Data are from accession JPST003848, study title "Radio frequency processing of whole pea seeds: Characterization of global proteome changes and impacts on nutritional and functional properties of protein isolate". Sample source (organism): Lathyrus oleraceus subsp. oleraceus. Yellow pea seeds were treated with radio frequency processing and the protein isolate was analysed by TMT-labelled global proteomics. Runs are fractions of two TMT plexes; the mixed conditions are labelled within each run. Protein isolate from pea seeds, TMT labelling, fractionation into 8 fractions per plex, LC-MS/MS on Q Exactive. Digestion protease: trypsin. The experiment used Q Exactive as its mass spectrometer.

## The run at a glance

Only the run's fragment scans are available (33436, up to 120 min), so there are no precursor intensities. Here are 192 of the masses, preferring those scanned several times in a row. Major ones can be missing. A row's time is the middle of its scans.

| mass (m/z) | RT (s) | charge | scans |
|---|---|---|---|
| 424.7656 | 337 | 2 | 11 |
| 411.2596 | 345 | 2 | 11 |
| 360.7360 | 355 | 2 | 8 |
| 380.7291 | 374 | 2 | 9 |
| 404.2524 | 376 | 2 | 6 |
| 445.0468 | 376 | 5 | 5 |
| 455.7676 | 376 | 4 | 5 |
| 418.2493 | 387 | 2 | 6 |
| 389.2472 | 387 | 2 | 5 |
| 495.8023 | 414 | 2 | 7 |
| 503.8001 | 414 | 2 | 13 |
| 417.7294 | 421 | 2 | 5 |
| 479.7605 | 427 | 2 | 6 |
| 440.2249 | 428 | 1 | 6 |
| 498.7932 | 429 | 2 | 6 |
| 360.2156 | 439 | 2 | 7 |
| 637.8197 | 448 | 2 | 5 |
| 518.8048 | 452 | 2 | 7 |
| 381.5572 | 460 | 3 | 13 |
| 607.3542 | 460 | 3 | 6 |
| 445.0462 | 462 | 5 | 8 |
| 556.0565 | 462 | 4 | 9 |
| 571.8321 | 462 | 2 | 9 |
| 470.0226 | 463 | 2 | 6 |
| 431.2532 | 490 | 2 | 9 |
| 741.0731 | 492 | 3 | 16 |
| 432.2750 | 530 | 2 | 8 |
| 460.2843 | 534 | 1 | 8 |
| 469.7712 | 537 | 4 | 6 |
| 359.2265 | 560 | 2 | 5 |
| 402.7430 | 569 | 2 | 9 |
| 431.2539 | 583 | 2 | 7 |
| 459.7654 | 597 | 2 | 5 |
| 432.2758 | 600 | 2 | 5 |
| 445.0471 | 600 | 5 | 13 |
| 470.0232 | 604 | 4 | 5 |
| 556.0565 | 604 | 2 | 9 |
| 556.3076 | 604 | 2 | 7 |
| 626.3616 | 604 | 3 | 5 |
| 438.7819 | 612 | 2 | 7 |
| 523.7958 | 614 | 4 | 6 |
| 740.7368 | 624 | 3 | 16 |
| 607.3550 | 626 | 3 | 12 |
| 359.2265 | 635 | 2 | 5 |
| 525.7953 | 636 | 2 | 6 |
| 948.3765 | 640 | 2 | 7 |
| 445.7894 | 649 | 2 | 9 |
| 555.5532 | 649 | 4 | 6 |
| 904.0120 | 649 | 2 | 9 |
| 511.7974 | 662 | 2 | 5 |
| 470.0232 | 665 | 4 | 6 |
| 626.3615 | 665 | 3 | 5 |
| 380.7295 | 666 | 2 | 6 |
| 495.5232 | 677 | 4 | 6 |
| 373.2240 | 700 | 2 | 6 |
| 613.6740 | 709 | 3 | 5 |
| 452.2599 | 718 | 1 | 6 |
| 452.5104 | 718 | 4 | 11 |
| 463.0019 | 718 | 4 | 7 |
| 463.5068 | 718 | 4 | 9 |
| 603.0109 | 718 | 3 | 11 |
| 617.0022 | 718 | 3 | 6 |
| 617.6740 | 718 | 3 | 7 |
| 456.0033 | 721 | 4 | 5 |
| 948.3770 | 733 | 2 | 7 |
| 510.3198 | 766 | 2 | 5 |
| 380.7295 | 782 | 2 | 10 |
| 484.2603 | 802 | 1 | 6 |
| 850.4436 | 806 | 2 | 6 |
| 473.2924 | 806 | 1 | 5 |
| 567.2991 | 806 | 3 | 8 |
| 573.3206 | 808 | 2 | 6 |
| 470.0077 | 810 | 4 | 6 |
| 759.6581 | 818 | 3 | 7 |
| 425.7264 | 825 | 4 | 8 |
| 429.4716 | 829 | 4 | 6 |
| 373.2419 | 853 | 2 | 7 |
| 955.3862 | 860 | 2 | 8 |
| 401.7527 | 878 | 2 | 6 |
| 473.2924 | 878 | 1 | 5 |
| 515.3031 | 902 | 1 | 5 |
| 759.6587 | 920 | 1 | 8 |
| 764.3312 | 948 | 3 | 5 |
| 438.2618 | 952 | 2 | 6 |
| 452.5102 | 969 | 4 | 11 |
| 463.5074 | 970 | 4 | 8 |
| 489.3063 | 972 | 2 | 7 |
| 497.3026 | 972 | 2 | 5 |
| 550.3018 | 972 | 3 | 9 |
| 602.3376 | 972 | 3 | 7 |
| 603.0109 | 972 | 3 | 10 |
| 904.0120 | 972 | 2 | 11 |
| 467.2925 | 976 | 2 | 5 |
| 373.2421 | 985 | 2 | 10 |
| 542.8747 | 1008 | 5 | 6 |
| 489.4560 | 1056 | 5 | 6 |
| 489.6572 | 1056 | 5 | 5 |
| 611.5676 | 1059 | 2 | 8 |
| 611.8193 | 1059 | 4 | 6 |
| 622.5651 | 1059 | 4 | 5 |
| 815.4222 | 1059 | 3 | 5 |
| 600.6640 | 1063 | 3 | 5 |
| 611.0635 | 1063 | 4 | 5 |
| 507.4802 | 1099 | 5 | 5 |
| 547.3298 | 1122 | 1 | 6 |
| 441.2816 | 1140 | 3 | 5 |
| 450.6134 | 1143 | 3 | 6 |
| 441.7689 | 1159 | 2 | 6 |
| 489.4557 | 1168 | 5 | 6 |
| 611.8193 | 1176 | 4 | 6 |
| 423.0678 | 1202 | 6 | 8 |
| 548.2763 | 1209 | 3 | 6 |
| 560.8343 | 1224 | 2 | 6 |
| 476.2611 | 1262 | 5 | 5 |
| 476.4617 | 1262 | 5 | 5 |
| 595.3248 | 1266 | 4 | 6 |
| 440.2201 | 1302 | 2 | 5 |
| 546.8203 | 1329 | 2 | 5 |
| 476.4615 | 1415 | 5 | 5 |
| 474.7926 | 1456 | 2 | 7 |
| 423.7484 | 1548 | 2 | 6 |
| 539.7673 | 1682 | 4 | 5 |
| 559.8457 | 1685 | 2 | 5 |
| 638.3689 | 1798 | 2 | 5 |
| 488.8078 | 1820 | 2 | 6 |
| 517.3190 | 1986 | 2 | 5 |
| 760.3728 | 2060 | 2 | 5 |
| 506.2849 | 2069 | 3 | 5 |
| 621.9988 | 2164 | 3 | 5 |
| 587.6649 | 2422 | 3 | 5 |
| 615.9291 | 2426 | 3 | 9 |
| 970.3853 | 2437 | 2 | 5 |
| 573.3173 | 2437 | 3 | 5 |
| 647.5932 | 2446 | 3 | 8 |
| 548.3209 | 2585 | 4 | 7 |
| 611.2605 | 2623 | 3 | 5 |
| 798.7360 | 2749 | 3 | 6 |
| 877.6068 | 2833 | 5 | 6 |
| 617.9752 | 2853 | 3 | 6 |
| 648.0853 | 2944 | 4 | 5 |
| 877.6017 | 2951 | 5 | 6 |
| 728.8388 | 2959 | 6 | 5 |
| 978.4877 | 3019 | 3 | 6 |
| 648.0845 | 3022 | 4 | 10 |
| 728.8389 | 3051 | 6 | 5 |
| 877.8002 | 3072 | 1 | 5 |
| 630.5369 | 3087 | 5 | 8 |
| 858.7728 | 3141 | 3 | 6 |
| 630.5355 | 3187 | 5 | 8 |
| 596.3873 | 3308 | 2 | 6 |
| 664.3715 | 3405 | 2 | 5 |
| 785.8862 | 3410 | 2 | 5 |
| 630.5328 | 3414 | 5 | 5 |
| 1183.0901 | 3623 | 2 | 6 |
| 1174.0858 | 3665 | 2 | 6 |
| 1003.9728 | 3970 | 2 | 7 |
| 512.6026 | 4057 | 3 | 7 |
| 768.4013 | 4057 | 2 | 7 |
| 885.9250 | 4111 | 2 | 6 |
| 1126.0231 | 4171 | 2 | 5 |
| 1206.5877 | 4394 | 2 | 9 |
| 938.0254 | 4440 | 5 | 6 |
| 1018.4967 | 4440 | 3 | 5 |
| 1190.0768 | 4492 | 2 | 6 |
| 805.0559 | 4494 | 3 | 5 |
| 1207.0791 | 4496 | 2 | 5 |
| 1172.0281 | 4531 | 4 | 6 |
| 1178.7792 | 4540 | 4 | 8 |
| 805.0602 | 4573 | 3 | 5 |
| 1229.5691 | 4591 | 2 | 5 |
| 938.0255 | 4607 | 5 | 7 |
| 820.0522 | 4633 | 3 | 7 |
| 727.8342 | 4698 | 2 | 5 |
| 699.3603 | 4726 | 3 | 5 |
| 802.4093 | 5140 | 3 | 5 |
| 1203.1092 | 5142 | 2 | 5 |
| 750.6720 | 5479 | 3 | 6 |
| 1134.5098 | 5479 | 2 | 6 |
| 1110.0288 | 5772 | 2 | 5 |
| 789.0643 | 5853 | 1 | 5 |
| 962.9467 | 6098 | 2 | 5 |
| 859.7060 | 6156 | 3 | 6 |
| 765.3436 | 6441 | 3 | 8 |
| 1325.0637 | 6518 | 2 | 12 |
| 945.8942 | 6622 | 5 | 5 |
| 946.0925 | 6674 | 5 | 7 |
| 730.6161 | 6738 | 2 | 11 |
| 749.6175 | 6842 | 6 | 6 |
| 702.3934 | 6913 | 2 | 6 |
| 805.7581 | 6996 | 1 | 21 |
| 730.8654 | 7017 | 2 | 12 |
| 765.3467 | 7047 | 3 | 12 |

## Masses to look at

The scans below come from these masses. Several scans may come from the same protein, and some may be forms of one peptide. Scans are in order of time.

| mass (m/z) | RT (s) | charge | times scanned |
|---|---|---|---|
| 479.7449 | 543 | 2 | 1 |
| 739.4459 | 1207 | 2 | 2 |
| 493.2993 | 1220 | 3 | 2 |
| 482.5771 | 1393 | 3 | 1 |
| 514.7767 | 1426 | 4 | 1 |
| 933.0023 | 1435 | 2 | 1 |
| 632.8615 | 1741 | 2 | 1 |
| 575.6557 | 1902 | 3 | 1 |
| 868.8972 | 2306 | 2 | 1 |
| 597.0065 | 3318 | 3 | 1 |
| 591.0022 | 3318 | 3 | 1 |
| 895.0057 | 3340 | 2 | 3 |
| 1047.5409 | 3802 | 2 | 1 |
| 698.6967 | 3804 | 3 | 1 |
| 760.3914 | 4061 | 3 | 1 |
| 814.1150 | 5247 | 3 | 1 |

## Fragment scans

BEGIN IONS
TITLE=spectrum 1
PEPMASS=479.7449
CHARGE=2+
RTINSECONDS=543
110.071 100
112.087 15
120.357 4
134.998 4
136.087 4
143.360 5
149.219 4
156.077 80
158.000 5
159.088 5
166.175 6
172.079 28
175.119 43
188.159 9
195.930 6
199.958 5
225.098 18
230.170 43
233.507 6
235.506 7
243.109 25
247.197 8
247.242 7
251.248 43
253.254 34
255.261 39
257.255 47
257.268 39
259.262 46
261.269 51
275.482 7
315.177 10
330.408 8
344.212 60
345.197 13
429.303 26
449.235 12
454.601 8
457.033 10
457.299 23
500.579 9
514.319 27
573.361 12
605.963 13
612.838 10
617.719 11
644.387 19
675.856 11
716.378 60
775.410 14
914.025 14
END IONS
Peptide call: (tmt)-NIGSDSH
Assignment confidence: 0.95
Not ruled out: n/a
Peak identities:
imm H: 110.071
y1: 156.077
y2-H2O: 225.098
whole tag: 230.170
y2: 243.109
b1: 344.212
a2: 429.303
b2: 457.299
b3: 514.319
b5: 716.378

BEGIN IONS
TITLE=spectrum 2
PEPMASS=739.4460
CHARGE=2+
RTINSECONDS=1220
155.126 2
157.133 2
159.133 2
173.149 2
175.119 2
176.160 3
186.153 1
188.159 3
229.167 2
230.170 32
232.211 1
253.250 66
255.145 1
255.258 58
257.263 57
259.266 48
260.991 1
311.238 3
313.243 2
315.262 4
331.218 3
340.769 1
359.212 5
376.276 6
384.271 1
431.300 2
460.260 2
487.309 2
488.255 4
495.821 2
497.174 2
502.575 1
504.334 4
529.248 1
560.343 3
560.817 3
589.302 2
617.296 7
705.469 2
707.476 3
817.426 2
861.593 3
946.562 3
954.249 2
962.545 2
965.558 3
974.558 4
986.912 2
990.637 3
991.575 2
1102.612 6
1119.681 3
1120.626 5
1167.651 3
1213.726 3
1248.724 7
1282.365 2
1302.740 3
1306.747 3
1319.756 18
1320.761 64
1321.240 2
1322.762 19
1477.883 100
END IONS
Peptide call: (tmt)-EEEK(tmt)AGK(tmt)
Assignment confidence: 0.90
Not ruled out: n/a
Peak identities:
whole tag: 230.170
a1: 331.218
b1: 359.212
y1: 376.276
y4(2+): 431.300
a2: 460.260
y3-NH3: 487.309
b2: 488.255
y5(2+): 495.821
y3: 504.334
y6(2+): 560.343
a3: 589.302
b3: 617.296
y4: 861.593
a4: 946.562
b4: 974.558
y5: 990.637
b6: 1102.612
y6: 1119.681
precursor: 1477.883

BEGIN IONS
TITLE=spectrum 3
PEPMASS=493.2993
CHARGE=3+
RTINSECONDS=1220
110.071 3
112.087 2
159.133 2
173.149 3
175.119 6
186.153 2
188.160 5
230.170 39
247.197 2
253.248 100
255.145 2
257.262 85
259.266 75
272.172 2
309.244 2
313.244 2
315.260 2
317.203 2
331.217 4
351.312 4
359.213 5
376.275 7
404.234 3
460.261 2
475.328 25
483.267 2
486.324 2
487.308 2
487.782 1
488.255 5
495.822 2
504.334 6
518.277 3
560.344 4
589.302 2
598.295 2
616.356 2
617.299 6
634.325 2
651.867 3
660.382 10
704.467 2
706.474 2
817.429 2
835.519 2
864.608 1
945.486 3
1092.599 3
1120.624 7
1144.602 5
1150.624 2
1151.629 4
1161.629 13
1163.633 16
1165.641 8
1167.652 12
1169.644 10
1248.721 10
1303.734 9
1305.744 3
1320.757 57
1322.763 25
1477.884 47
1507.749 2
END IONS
The same neutral mass as scan 2, at another charge and at about the same time. The peaks in common include that scan's b1, b2, b3, y1, y3, y5(2+) and y6(2+).
Peptide call: (tmt)-EEEK(tmt)AGK(tmt)
Assignment confidence: 0.90
Not ruled out: n/a
Peak identities:
whole tag: 230.170
a1: 331.217
b1: 359.213
y1: 376.275
a2: 460.261
y3-H2O: 486.324
y3-NH3: 487.308
b4(2+): 487.782
b2: 488.255
y5(2+): 495.822
y3: 504.334
y6(2+): 560.344
a3: 589.302
b3: 617.299
precursor: 1477.884

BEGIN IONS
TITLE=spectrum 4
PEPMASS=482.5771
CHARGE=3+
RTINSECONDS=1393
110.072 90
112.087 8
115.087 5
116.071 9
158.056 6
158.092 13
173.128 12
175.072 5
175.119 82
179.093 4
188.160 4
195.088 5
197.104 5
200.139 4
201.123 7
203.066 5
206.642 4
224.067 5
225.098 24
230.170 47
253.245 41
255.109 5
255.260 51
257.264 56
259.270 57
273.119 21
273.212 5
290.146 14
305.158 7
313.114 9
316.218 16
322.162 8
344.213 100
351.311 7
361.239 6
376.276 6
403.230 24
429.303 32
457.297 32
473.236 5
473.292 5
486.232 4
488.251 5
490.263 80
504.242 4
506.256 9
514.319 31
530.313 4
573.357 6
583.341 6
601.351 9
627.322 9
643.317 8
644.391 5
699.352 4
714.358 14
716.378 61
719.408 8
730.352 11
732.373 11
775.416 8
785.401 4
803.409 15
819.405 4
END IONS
Against scan 1, the neutral mass is about 487.23 Da heavier. Shared peaks include scan 1's b1, b2, b3 and b5. Shifted by that mass: that scan's y1 to 643.317 (y5 here), y2 to 730.352 (y6 here).
Peptide call: (tmt)-NIGSDSH(ox)SLDR
Assignment confidence: 0.75
Not ruled out: n/a
Peak identities:
imm H: 110.072
imm R-NH3: 112.087
y1-NH3: 158.092
internal-SL-CO: 173.128
internal-SD-CO: 175.072
y1: 175.119
internal-SL: 201.123
internal-SD: 203.066
whole tag: 230.170
y2-NH3: 273.119
y2: 290.146
a1: 316.218
y5(2+): 322.162
b1: 344.213
y3: 403.230
a2: 429.303
b2: 457.297
y4-NH3: 473.236
y4: 490.263
b3: 514.319
a4: 573.357
b4-H2O: 583.341
b4: 601.351
y5: 643.317
b5-NH3: 699.352
b5: 716.378
y6: 730.352
a6: 775.416
b6-H2O: 785.401
b6: 803.409

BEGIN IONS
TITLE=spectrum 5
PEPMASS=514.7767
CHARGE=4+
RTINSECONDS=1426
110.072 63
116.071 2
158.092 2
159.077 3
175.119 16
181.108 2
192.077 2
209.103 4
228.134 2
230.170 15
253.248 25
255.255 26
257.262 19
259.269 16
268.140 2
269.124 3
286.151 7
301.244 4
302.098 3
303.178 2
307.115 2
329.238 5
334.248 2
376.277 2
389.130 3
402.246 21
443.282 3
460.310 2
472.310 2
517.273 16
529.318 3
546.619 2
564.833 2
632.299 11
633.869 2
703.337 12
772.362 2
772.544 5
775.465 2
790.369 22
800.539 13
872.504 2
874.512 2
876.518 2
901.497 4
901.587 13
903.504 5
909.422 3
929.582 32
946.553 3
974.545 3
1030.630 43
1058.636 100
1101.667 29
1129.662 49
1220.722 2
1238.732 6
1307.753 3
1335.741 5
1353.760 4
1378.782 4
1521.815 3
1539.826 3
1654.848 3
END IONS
Peptide call: (tmt)-VNK(tmt)EEAHSADDVQR
Assignment confidence: 0.99
Not ruled out: n/a
Peak identities:
imm H: 110.072
y1-NH3: 158.092
internal-SA: 159.077
y1: 175.119
internal-AH-CO: 181.108
internal-AH: 209.103
internal-VQ: 228.134
whole tag: 230.170
y2-NH3: 286.151
a1: 301.244
internal-ADD: 302.098
y2: 303.178
b1: 329.238
internal-SADD: 389.130
y3: 402.246
b2: 443.282
internal-NK(tmt): 472.310
y4: 517.273
y5: 632.299
b7(2+): 633.869
y6: 703.337
y7-H2O: 772.362
a3: 772.544
y7: 790.369
b3: 800.539
a4: 901.587
y8-H2O: 909.422
b4: 929.582
a6: 1101.667
b6: 1129.662
b8-H2O: 1335.741
b8: 1353.760
b10-H2O: 1521.815
b10: 1539.826
b11: 1654.848

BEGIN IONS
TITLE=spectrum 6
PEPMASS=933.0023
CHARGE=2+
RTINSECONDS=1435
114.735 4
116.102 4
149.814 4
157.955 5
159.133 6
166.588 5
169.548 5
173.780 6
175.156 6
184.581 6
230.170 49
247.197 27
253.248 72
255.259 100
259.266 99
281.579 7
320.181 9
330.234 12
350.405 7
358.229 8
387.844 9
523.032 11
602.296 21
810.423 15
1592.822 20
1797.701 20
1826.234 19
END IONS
Peptide call: not identified

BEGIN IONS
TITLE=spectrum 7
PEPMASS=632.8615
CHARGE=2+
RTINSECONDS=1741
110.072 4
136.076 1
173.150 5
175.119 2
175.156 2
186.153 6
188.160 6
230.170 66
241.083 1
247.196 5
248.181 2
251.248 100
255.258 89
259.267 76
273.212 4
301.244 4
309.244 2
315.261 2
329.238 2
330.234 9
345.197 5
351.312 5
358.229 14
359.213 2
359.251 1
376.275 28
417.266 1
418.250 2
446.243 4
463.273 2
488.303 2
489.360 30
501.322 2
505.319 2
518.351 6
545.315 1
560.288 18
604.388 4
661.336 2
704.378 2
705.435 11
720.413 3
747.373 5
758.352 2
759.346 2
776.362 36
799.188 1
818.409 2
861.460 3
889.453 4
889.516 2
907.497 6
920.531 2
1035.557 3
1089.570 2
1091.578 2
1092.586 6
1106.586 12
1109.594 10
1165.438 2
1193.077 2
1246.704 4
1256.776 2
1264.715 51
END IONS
Peptide call: (tmt)-QSDTDIK(tmt)
Assignment confidence: 0.95
Not ruled out: n/a
Peak identities:
whole tag: 230.170
a1: 330.234
b1: 358.229
y1-NH3: 359.251
y1: 376.275
a2: 417.266
y2: 489.360
b3: 560.288
y3: 604.388
b4: 661.336
y4: 705.435
b5-H2O: 758.352
b5: 776.362
b6: 889.453
y6: 907.497
precursor: 1264.715

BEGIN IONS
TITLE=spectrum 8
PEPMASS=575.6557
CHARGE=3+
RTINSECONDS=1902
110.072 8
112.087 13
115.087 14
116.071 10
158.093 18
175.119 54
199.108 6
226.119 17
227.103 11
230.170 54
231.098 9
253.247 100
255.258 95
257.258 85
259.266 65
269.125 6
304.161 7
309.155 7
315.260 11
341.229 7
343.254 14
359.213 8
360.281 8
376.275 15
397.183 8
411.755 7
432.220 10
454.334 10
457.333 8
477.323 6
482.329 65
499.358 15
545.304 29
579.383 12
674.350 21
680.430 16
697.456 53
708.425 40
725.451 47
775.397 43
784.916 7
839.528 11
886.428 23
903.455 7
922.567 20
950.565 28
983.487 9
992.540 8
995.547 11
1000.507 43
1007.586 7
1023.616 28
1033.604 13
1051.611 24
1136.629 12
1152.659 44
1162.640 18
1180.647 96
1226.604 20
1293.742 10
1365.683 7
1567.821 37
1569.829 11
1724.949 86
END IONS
Peptide call: (tmt)-IRPEPQTEIQER
Assignment confidence: 0.99
Not ruled out: n/a
Peak identities:
imm R-NH3: 112.087
y1-NH3: 158.093
y1: 175.119
internal-PE-CO: 199.108
internal-PQ: 226.119
internal-PE: 227.103
whole tag: 230.170
internal-TE: 231.098
y2: 304.161
a1: 315.260
b1: 343.254
b5(2+): 411.755
y3: 432.220
b2-NH3: 482.329
b2: 499.358
y4: 545.304
b3-NH3: 579.383
y5: 674.350
a4: 697.456
b4-NH3: 708.425
b4: 725.451
y6: 775.397
y7-NH3: 886.428
y7: 903.455
a6: 922.567
b6: 950.565
y8-NH3: 983.487
y8: 1000.507
a7: 1023.616
b7-H2O: 1033.604
b7: 1051.611
a8: 1152.659
b8-H2O: 1162.640
b8: 1180.647
y10: 1226.604
b9: 1293.742
y11-NH3: 1365.683
precursor: 1724.949

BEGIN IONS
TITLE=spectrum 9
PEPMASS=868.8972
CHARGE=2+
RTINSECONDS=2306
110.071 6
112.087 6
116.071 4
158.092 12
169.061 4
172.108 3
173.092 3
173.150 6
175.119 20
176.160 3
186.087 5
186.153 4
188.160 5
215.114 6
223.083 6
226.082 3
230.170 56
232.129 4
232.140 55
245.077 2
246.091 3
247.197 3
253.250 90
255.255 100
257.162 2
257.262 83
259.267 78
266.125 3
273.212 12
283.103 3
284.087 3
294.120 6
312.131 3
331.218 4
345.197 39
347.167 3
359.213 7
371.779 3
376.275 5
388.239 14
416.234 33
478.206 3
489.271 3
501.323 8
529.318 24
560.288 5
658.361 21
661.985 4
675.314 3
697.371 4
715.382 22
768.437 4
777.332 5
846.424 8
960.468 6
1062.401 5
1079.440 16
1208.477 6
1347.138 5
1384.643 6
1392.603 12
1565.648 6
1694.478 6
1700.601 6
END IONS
Peptide call: (tmt)-DAIEGMNGQNMDGR
Assignment confidence: 0.99
Not ruled out: n/a
Peak identities:
imm R-NH3: 112.087
y1-NH3: 158.092
y1: 175.119
y2-NH3: 215.114
whole tag: 230.170
y2: 232.140
b1: 345.197
y3: 347.167
a2: 388.239
b2: 416.234
y4: 478.206
a3: 501.323
b3: 529.318
b4: 658.361
b5-H2O: 697.371
b5: 715.382
y7: 777.332
b6: 846.424
b7: 960.468
y10-NH3: 1062.401
y10: 1079.440
y11: 1208.477
y13: 1392.603

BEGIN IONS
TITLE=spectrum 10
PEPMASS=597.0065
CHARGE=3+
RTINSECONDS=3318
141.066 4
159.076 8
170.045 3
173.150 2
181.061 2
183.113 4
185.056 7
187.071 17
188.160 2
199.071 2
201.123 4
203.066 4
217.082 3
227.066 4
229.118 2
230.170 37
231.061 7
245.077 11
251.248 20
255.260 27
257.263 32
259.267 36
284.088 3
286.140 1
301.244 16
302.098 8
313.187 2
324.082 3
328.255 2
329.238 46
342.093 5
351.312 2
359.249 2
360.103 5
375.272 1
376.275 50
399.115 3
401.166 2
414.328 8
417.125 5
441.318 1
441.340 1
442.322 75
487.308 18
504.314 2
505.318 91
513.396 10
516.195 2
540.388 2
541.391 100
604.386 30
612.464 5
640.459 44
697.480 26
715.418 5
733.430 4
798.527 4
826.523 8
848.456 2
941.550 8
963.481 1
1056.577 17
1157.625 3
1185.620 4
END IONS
Peptide call: (tmt)-VIVVGEDDEVEK(tmt)
Assignment confidence: 0.99
Not ruled out: n/a
Peak identities:
internal-GE-CO: 159.076
internal-GE: 187.071
internal-EV-CO: 201.123
internal-DD-CO: 203.066
internal-ED-CO: 217.082
internal-ED-H2O: 227.066
internal-EV: 229.118
whole tag: 230.170
internal-DD: 231.061
internal-ED: 245.077
internal-GED-H2O: 284.088
internal-VGE: 286.140
a1: 301.244
internal-GED: 302.098
b1: 329.238
internal-EDD-H2O: 342.093
y1-NH3: 359.249
internal-EDD: 360.103
y1: 376.275
internal-VGED: 401.166
a2: 414.328
internal-GEDD: 417.125
b2: 442.322
y2-H2O: 487.308
y2: 505.318
a3: 513.396
b3: 541.391
y3: 604.386
a4: 612.464
b4: 640.459
b5: 697.480
y4-H2O: 715.418
y4: 733.430
a6: 798.527
b6: 826.523
y5: 848.456
b7: 941.550
y6: 963.481
b8: 1056.577
a9: 1157.625
b9: 1185.620

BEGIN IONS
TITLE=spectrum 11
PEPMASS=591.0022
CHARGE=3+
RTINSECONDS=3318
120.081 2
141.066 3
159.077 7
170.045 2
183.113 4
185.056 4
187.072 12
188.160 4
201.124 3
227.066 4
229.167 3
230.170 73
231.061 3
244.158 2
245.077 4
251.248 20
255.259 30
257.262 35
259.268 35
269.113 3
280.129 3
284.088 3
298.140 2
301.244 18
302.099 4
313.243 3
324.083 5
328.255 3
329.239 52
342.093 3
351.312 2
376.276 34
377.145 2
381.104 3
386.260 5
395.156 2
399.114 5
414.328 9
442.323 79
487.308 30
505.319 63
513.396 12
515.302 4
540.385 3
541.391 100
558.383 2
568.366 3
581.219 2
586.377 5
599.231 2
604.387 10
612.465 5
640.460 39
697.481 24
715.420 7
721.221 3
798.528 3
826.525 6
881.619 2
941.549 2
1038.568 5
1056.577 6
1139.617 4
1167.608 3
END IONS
Compared with scan 10, the neutral mass is about 18.01 Da lighter. Recurring here: that scan's b4, b5, b6, b7, b8, y1, y2 and y3. Moved by the same mass: that scan's b9 to 1167.608, y4 to 715.420.
Peptide call: (tmt)-VIVVGEDDE(-h2o)VEK(tmt)
Assignment confidence: 0.60
Not ruled out: (tmt)-VIVVGEDD(-h2o)EVEK(tmt) (prob. 0.25)
Peak identities, assuming the first:
internal-GE-CO: 159.077
internal-GE: 187.072
internal-DE(-h2o): 227.066
whole tag: 230.170
internal-DD: 231.061
y2-H2O(2+): 244.158
internal-ED: 245.077
internal-GED-H2O: 284.088
a1: 301.244
internal-GED: 302.099
internal-DDE(-h2o)-H2O: 324.083
b1: 329.239
internal-DDE(-h2o): 342.093
y1: 376.276
a2: 414.328
b2: 442.323
y2-H2O: 487.308
y2: 505.319
a3: 513.396
b3: 541.391
y3-H2O: 586.377
y3: 604.387
a4: 612.465
b4: 640.460
b5: 697.481
y4: 715.420
a6: 798.528
b6: 826.525
b7: 941.549
b8-H2O: 1038.568
b8: 1056.577
a9: 1139.617
b9: 1167.608

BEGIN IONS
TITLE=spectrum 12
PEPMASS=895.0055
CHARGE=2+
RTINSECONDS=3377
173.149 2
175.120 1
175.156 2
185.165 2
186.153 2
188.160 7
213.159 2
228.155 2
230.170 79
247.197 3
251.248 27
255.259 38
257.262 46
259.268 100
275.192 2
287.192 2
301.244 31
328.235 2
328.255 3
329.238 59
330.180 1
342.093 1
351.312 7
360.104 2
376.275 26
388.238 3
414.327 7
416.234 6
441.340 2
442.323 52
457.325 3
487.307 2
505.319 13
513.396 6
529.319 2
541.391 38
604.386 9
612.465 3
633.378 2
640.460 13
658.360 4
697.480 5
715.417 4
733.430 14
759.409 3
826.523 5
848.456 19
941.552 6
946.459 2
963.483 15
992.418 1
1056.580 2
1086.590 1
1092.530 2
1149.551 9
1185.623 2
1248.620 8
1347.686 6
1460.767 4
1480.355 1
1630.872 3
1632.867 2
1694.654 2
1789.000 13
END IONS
Same neutral mass as scan 10, in a different charge state. Shared peaks include that scan's b8, b9, y1, y2, y3, y4, y5 and y6.
Peptide call: (tmt)-VIVVGEDDEVEK(tmt)
Assignment confidence: 0.99
Not ruled out: n/a
Peak identities:
internal-IV-CO: 185.165
internal-IV: 213.159
whole tag: 230.170
a1: 301.244
b1: 329.238
internal-EDD-H2O: 342.093
internal-EDD: 360.104
y1: 376.275
a2: 414.327
b2: 442.323
y2-H2O: 487.307
y2: 505.319
a3: 513.396
b3: 541.391
y3: 604.386
a4: 612.465
b4: 640.460
b5: 697.480
y4-H2O: 715.417
y4: 733.430
b6: 826.523
y5: 848.456
b7: 941.552
y6-NH3: 946.459
y6: 963.483
b8: 1056.580
y7: 1092.530
y8: 1149.551
b9: 1185.623
y9: 1248.620
y10: 1347.686
y11: 1460.767
precursor: 1789.000

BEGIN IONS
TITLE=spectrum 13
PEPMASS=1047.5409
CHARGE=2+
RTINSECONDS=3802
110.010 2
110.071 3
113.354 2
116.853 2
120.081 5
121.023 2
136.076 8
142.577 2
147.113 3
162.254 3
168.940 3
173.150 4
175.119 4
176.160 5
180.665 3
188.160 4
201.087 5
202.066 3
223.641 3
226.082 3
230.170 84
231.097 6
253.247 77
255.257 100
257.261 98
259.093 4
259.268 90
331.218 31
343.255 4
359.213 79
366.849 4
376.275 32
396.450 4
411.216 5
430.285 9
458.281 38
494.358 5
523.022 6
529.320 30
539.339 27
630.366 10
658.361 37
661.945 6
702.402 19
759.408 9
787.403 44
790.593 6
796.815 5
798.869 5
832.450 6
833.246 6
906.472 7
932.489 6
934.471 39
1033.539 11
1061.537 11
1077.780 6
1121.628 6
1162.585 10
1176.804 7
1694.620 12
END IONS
Peptide call: (tmt)-EVAEEFVETEYYK(tmt)
Assignment confidence: 0.99
Not ruled out: n/a
Peak identities:
imm F: 120.081
imm Y: 136.076
internal-AE: 201.087
whole tag: 230.170
internal-ET: 231.097
internal-EE: 259.093
a1: 331.218
b1: 359.213
y1: 376.275
a2: 430.285
b2: 458.281
b3: 529.320
y2: 539.339
a4: 630.366
b4: 658.361
y3: 702.402
a5: 759.408
b5: 787.403
a6: 906.472
y5: 932.489
b6: 934.471
b7: 1033.539
y6: 1061.537
b8: 1162.585

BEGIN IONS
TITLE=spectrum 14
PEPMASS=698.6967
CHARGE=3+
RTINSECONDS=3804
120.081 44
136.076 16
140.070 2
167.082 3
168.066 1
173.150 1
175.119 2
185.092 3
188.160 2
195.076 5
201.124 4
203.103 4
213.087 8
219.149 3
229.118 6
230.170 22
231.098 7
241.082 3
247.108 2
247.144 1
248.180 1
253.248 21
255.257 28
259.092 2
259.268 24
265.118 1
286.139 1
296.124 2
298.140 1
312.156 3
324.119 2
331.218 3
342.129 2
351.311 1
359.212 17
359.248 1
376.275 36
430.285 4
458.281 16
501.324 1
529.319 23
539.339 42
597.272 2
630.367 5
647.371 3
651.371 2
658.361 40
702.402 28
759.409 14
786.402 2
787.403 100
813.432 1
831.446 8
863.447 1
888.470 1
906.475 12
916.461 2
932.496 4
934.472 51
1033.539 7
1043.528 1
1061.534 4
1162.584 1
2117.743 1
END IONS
Same neutral mass as scan 13, in a different charge state and at about the same time. The peaks in common include scan 13's b6, b7, b8, y1, y2, y3, y5 and y6.
Peptide call: (tmt)-EVAEEFVETEYYK(tmt)
Assignment confidence: 0.99
Not ruled out: n/a
Peak identities:
imm F: 120.081
imm Y: 136.076
internal-VE-CO: 201.124
internal-ET-CO: 203.103
internal-ET-H2O: 213.087
internal-FV-CO: 219.149
internal-VE: 229.118
whole tag: 230.170
internal-ET: 231.098
internal-EE-H2O: 241.082
internal-FV: 247.144
internal-EE: 259.092
a1: 331.218
b1: 359.212
y1-NH3: 359.248
y1: 376.275
a2: 430.285
b2: 458.281
a3: 501.324
b3: 529.319
y2: 539.339
a4: 630.367
b4: 658.361
y3: 702.402
a5: 759.409
b5: 787.403
y4-H2O: 813.432
y4: 831.446
a6: 906.475
b6-H2O: 916.461
y5: 932.496
b6: 934.472
b7: 1033.539
y6-H2O: 1043.528
y6: 1061.534
b8: 1162.584

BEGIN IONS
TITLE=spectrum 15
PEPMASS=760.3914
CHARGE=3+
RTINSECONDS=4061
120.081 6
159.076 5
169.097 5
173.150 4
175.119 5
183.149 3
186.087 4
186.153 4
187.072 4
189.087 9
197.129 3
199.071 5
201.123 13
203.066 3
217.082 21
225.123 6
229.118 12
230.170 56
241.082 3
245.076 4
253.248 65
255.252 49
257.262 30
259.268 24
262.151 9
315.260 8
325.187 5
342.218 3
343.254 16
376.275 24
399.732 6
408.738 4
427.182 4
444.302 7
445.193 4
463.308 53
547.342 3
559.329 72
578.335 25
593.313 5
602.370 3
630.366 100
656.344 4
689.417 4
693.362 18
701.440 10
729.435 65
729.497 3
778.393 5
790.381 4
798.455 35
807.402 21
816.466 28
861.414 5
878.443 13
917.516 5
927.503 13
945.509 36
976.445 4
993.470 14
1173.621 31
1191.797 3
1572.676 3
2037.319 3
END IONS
Peptide call: (tmt)-ITDAVSELDIDANDDSK(tmt)
Assignment confidence: 0.99
Not ruled out: n/a
Peak identities:
internal-DA-CO: 159.076
internal-AN: 186.087
internal-DA: 187.072
internal-TD-CO: 189.087
internal-TD-H2O: 199.071
internal-LD-CO: 201.123
internal-DS: 203.066
internal-TD: 217.082
internal-LD: 229.118
whole tag: 230.170
a1: 315.260
b1: 343.254
y1: 376.275
b2: 444.302
internal-SELD: 445.193
y2: 463.308
b3: 559.329
y3: 578.335
a4: 602.370
b4: 630.366
y4: 693.362
a5: 701.440
b5: 729.435
y5-NH3: 790.381
b6-H2O: 798.455
y5: 807.402
b6: 816.466
y6-NH3: 861.414
y6: 878.443
a7: 917.516
b7-H2O: 927.503
b7: 945.509
y7-NH3: 976.445
y7: 993.470
b9: 1173.621

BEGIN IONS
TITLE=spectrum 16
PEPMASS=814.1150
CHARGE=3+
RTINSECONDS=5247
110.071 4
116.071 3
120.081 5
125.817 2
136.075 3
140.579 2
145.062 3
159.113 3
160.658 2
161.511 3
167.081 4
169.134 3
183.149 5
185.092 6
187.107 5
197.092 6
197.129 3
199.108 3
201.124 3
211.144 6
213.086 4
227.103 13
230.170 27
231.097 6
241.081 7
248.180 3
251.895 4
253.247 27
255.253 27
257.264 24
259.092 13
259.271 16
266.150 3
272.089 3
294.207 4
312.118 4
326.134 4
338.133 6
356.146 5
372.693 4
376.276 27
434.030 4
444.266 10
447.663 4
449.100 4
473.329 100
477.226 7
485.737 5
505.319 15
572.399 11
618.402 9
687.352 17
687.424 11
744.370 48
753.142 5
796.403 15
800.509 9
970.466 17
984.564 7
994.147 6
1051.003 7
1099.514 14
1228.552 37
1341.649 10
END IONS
Peptide call: (tmt)-VDENGPEEEILSVLDVPK(tmt)
Assignment confidence: 0.99
Not ruled out: n/a
Peak identities:
internal-SV-CO: 159.113
internal-VP-CO: 169.134
internal-SV: 187.107
internal-VP: 197.129
internal-PE-CO: 199.108
internal-LS: 201.124
internal-PE: 227.103
whole tag: 230.170
internal-EE-CO: 231.097
internal-EE-H2O: 241.081
internal-EE: 259.092
internal-PEE-H2O: 338.133
internal-PEE: 356.146
y1: 376.276
b2: 444.266
y2: 473.329
y3: 572.399
b4: 687.352
y4: 687.424
b5: 744.370
y5: 800.509
b7: 970.466
b8: 1099.514
b9: 1228.552
b10: 1341.649

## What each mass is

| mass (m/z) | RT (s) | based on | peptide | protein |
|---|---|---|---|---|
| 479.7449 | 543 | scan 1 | (tmt)-NIGSDSH | SBP65 |
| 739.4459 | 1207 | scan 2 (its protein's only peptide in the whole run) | (tmt)-EEEK(tmt)AGK(tmt) | Envelope-like protein (A0A9D4Y7H4) (rests on one peptide) |
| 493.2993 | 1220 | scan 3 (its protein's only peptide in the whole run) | (tmt)-EEEK(tmt)AGK(tmt) | Envelope-like protein (A0A9D4Y7H4) (rests on one peptide) |
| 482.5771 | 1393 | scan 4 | (tmt)-NIGSDSH(ox)SLDR (uncertain) | SBP65, if the peptide is right |
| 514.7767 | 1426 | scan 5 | (tmt)-VNK(tmt)EEAHSADDVQR | Uncharacterized protein (A0A9D4X7D9) |
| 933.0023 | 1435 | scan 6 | unassigned | - |
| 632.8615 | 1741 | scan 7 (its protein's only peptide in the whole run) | (tmt)-QSDTDIK(tmt) | PIP2-2 (rests on one peptide) |
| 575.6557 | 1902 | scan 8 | (tmt)-IRPEPQTEIQER | Uncharacterized protein (A0A9D4X7D9) |
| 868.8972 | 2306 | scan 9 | (tmt)-DAIEGMNGQNMDGR | RRM domain-containing protein (A0A9D4VRV7) |
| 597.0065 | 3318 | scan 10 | (tmt)-VIVVGEDDEVEK(tmt) | SBP65 |
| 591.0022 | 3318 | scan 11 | (tmt)-VIVVGEDDE(-h2o)VEK(tmt) (site uncertain) | SBP65 |
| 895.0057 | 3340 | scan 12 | (tmt)-VIVVGEDDEVEK(tmt) | SBP65 |
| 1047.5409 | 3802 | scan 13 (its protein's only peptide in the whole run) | (tmt)-EVAEEFVETEYYK(tmt) | Maternal effect embryo arrest 59 (A0A9D5AIK6) (rests on one peptide) |
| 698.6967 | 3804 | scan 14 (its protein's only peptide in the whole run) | (tmt)-EVAEEFVETEYYK(tmt) | Maternal effect embryo arrest 59 (A0A9D5AIK6) (rests on one peptide) |
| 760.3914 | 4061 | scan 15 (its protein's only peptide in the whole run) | (tmt)-ITDAVSELDIDANDDSK(tmt) | FYVE-type domain-containing protein (A0A9D4X888) (rests on one peptide) |
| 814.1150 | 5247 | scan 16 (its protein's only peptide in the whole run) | (tmt)-VDENGPEEEILSVLDVPK(tmt) | 3'-5' exonuclease (A0A9D4W1Q4) (rests on one peptide) |

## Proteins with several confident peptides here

- Scans 1, 10, 11 and 12: 2 peptides of Seed biotin-containing protein SBP65 (SBP65, Q41060). These scans cover residues 511-522 and 527-533 of its 551 residues. Scan 4 may belong here too.
- Scans 5 and 8: 2 peptides of Uncharacterized protein (KIW84_058437, A0A9D4X7D9). These scans cover residues 9-20 and 31-44 of its 282 residues.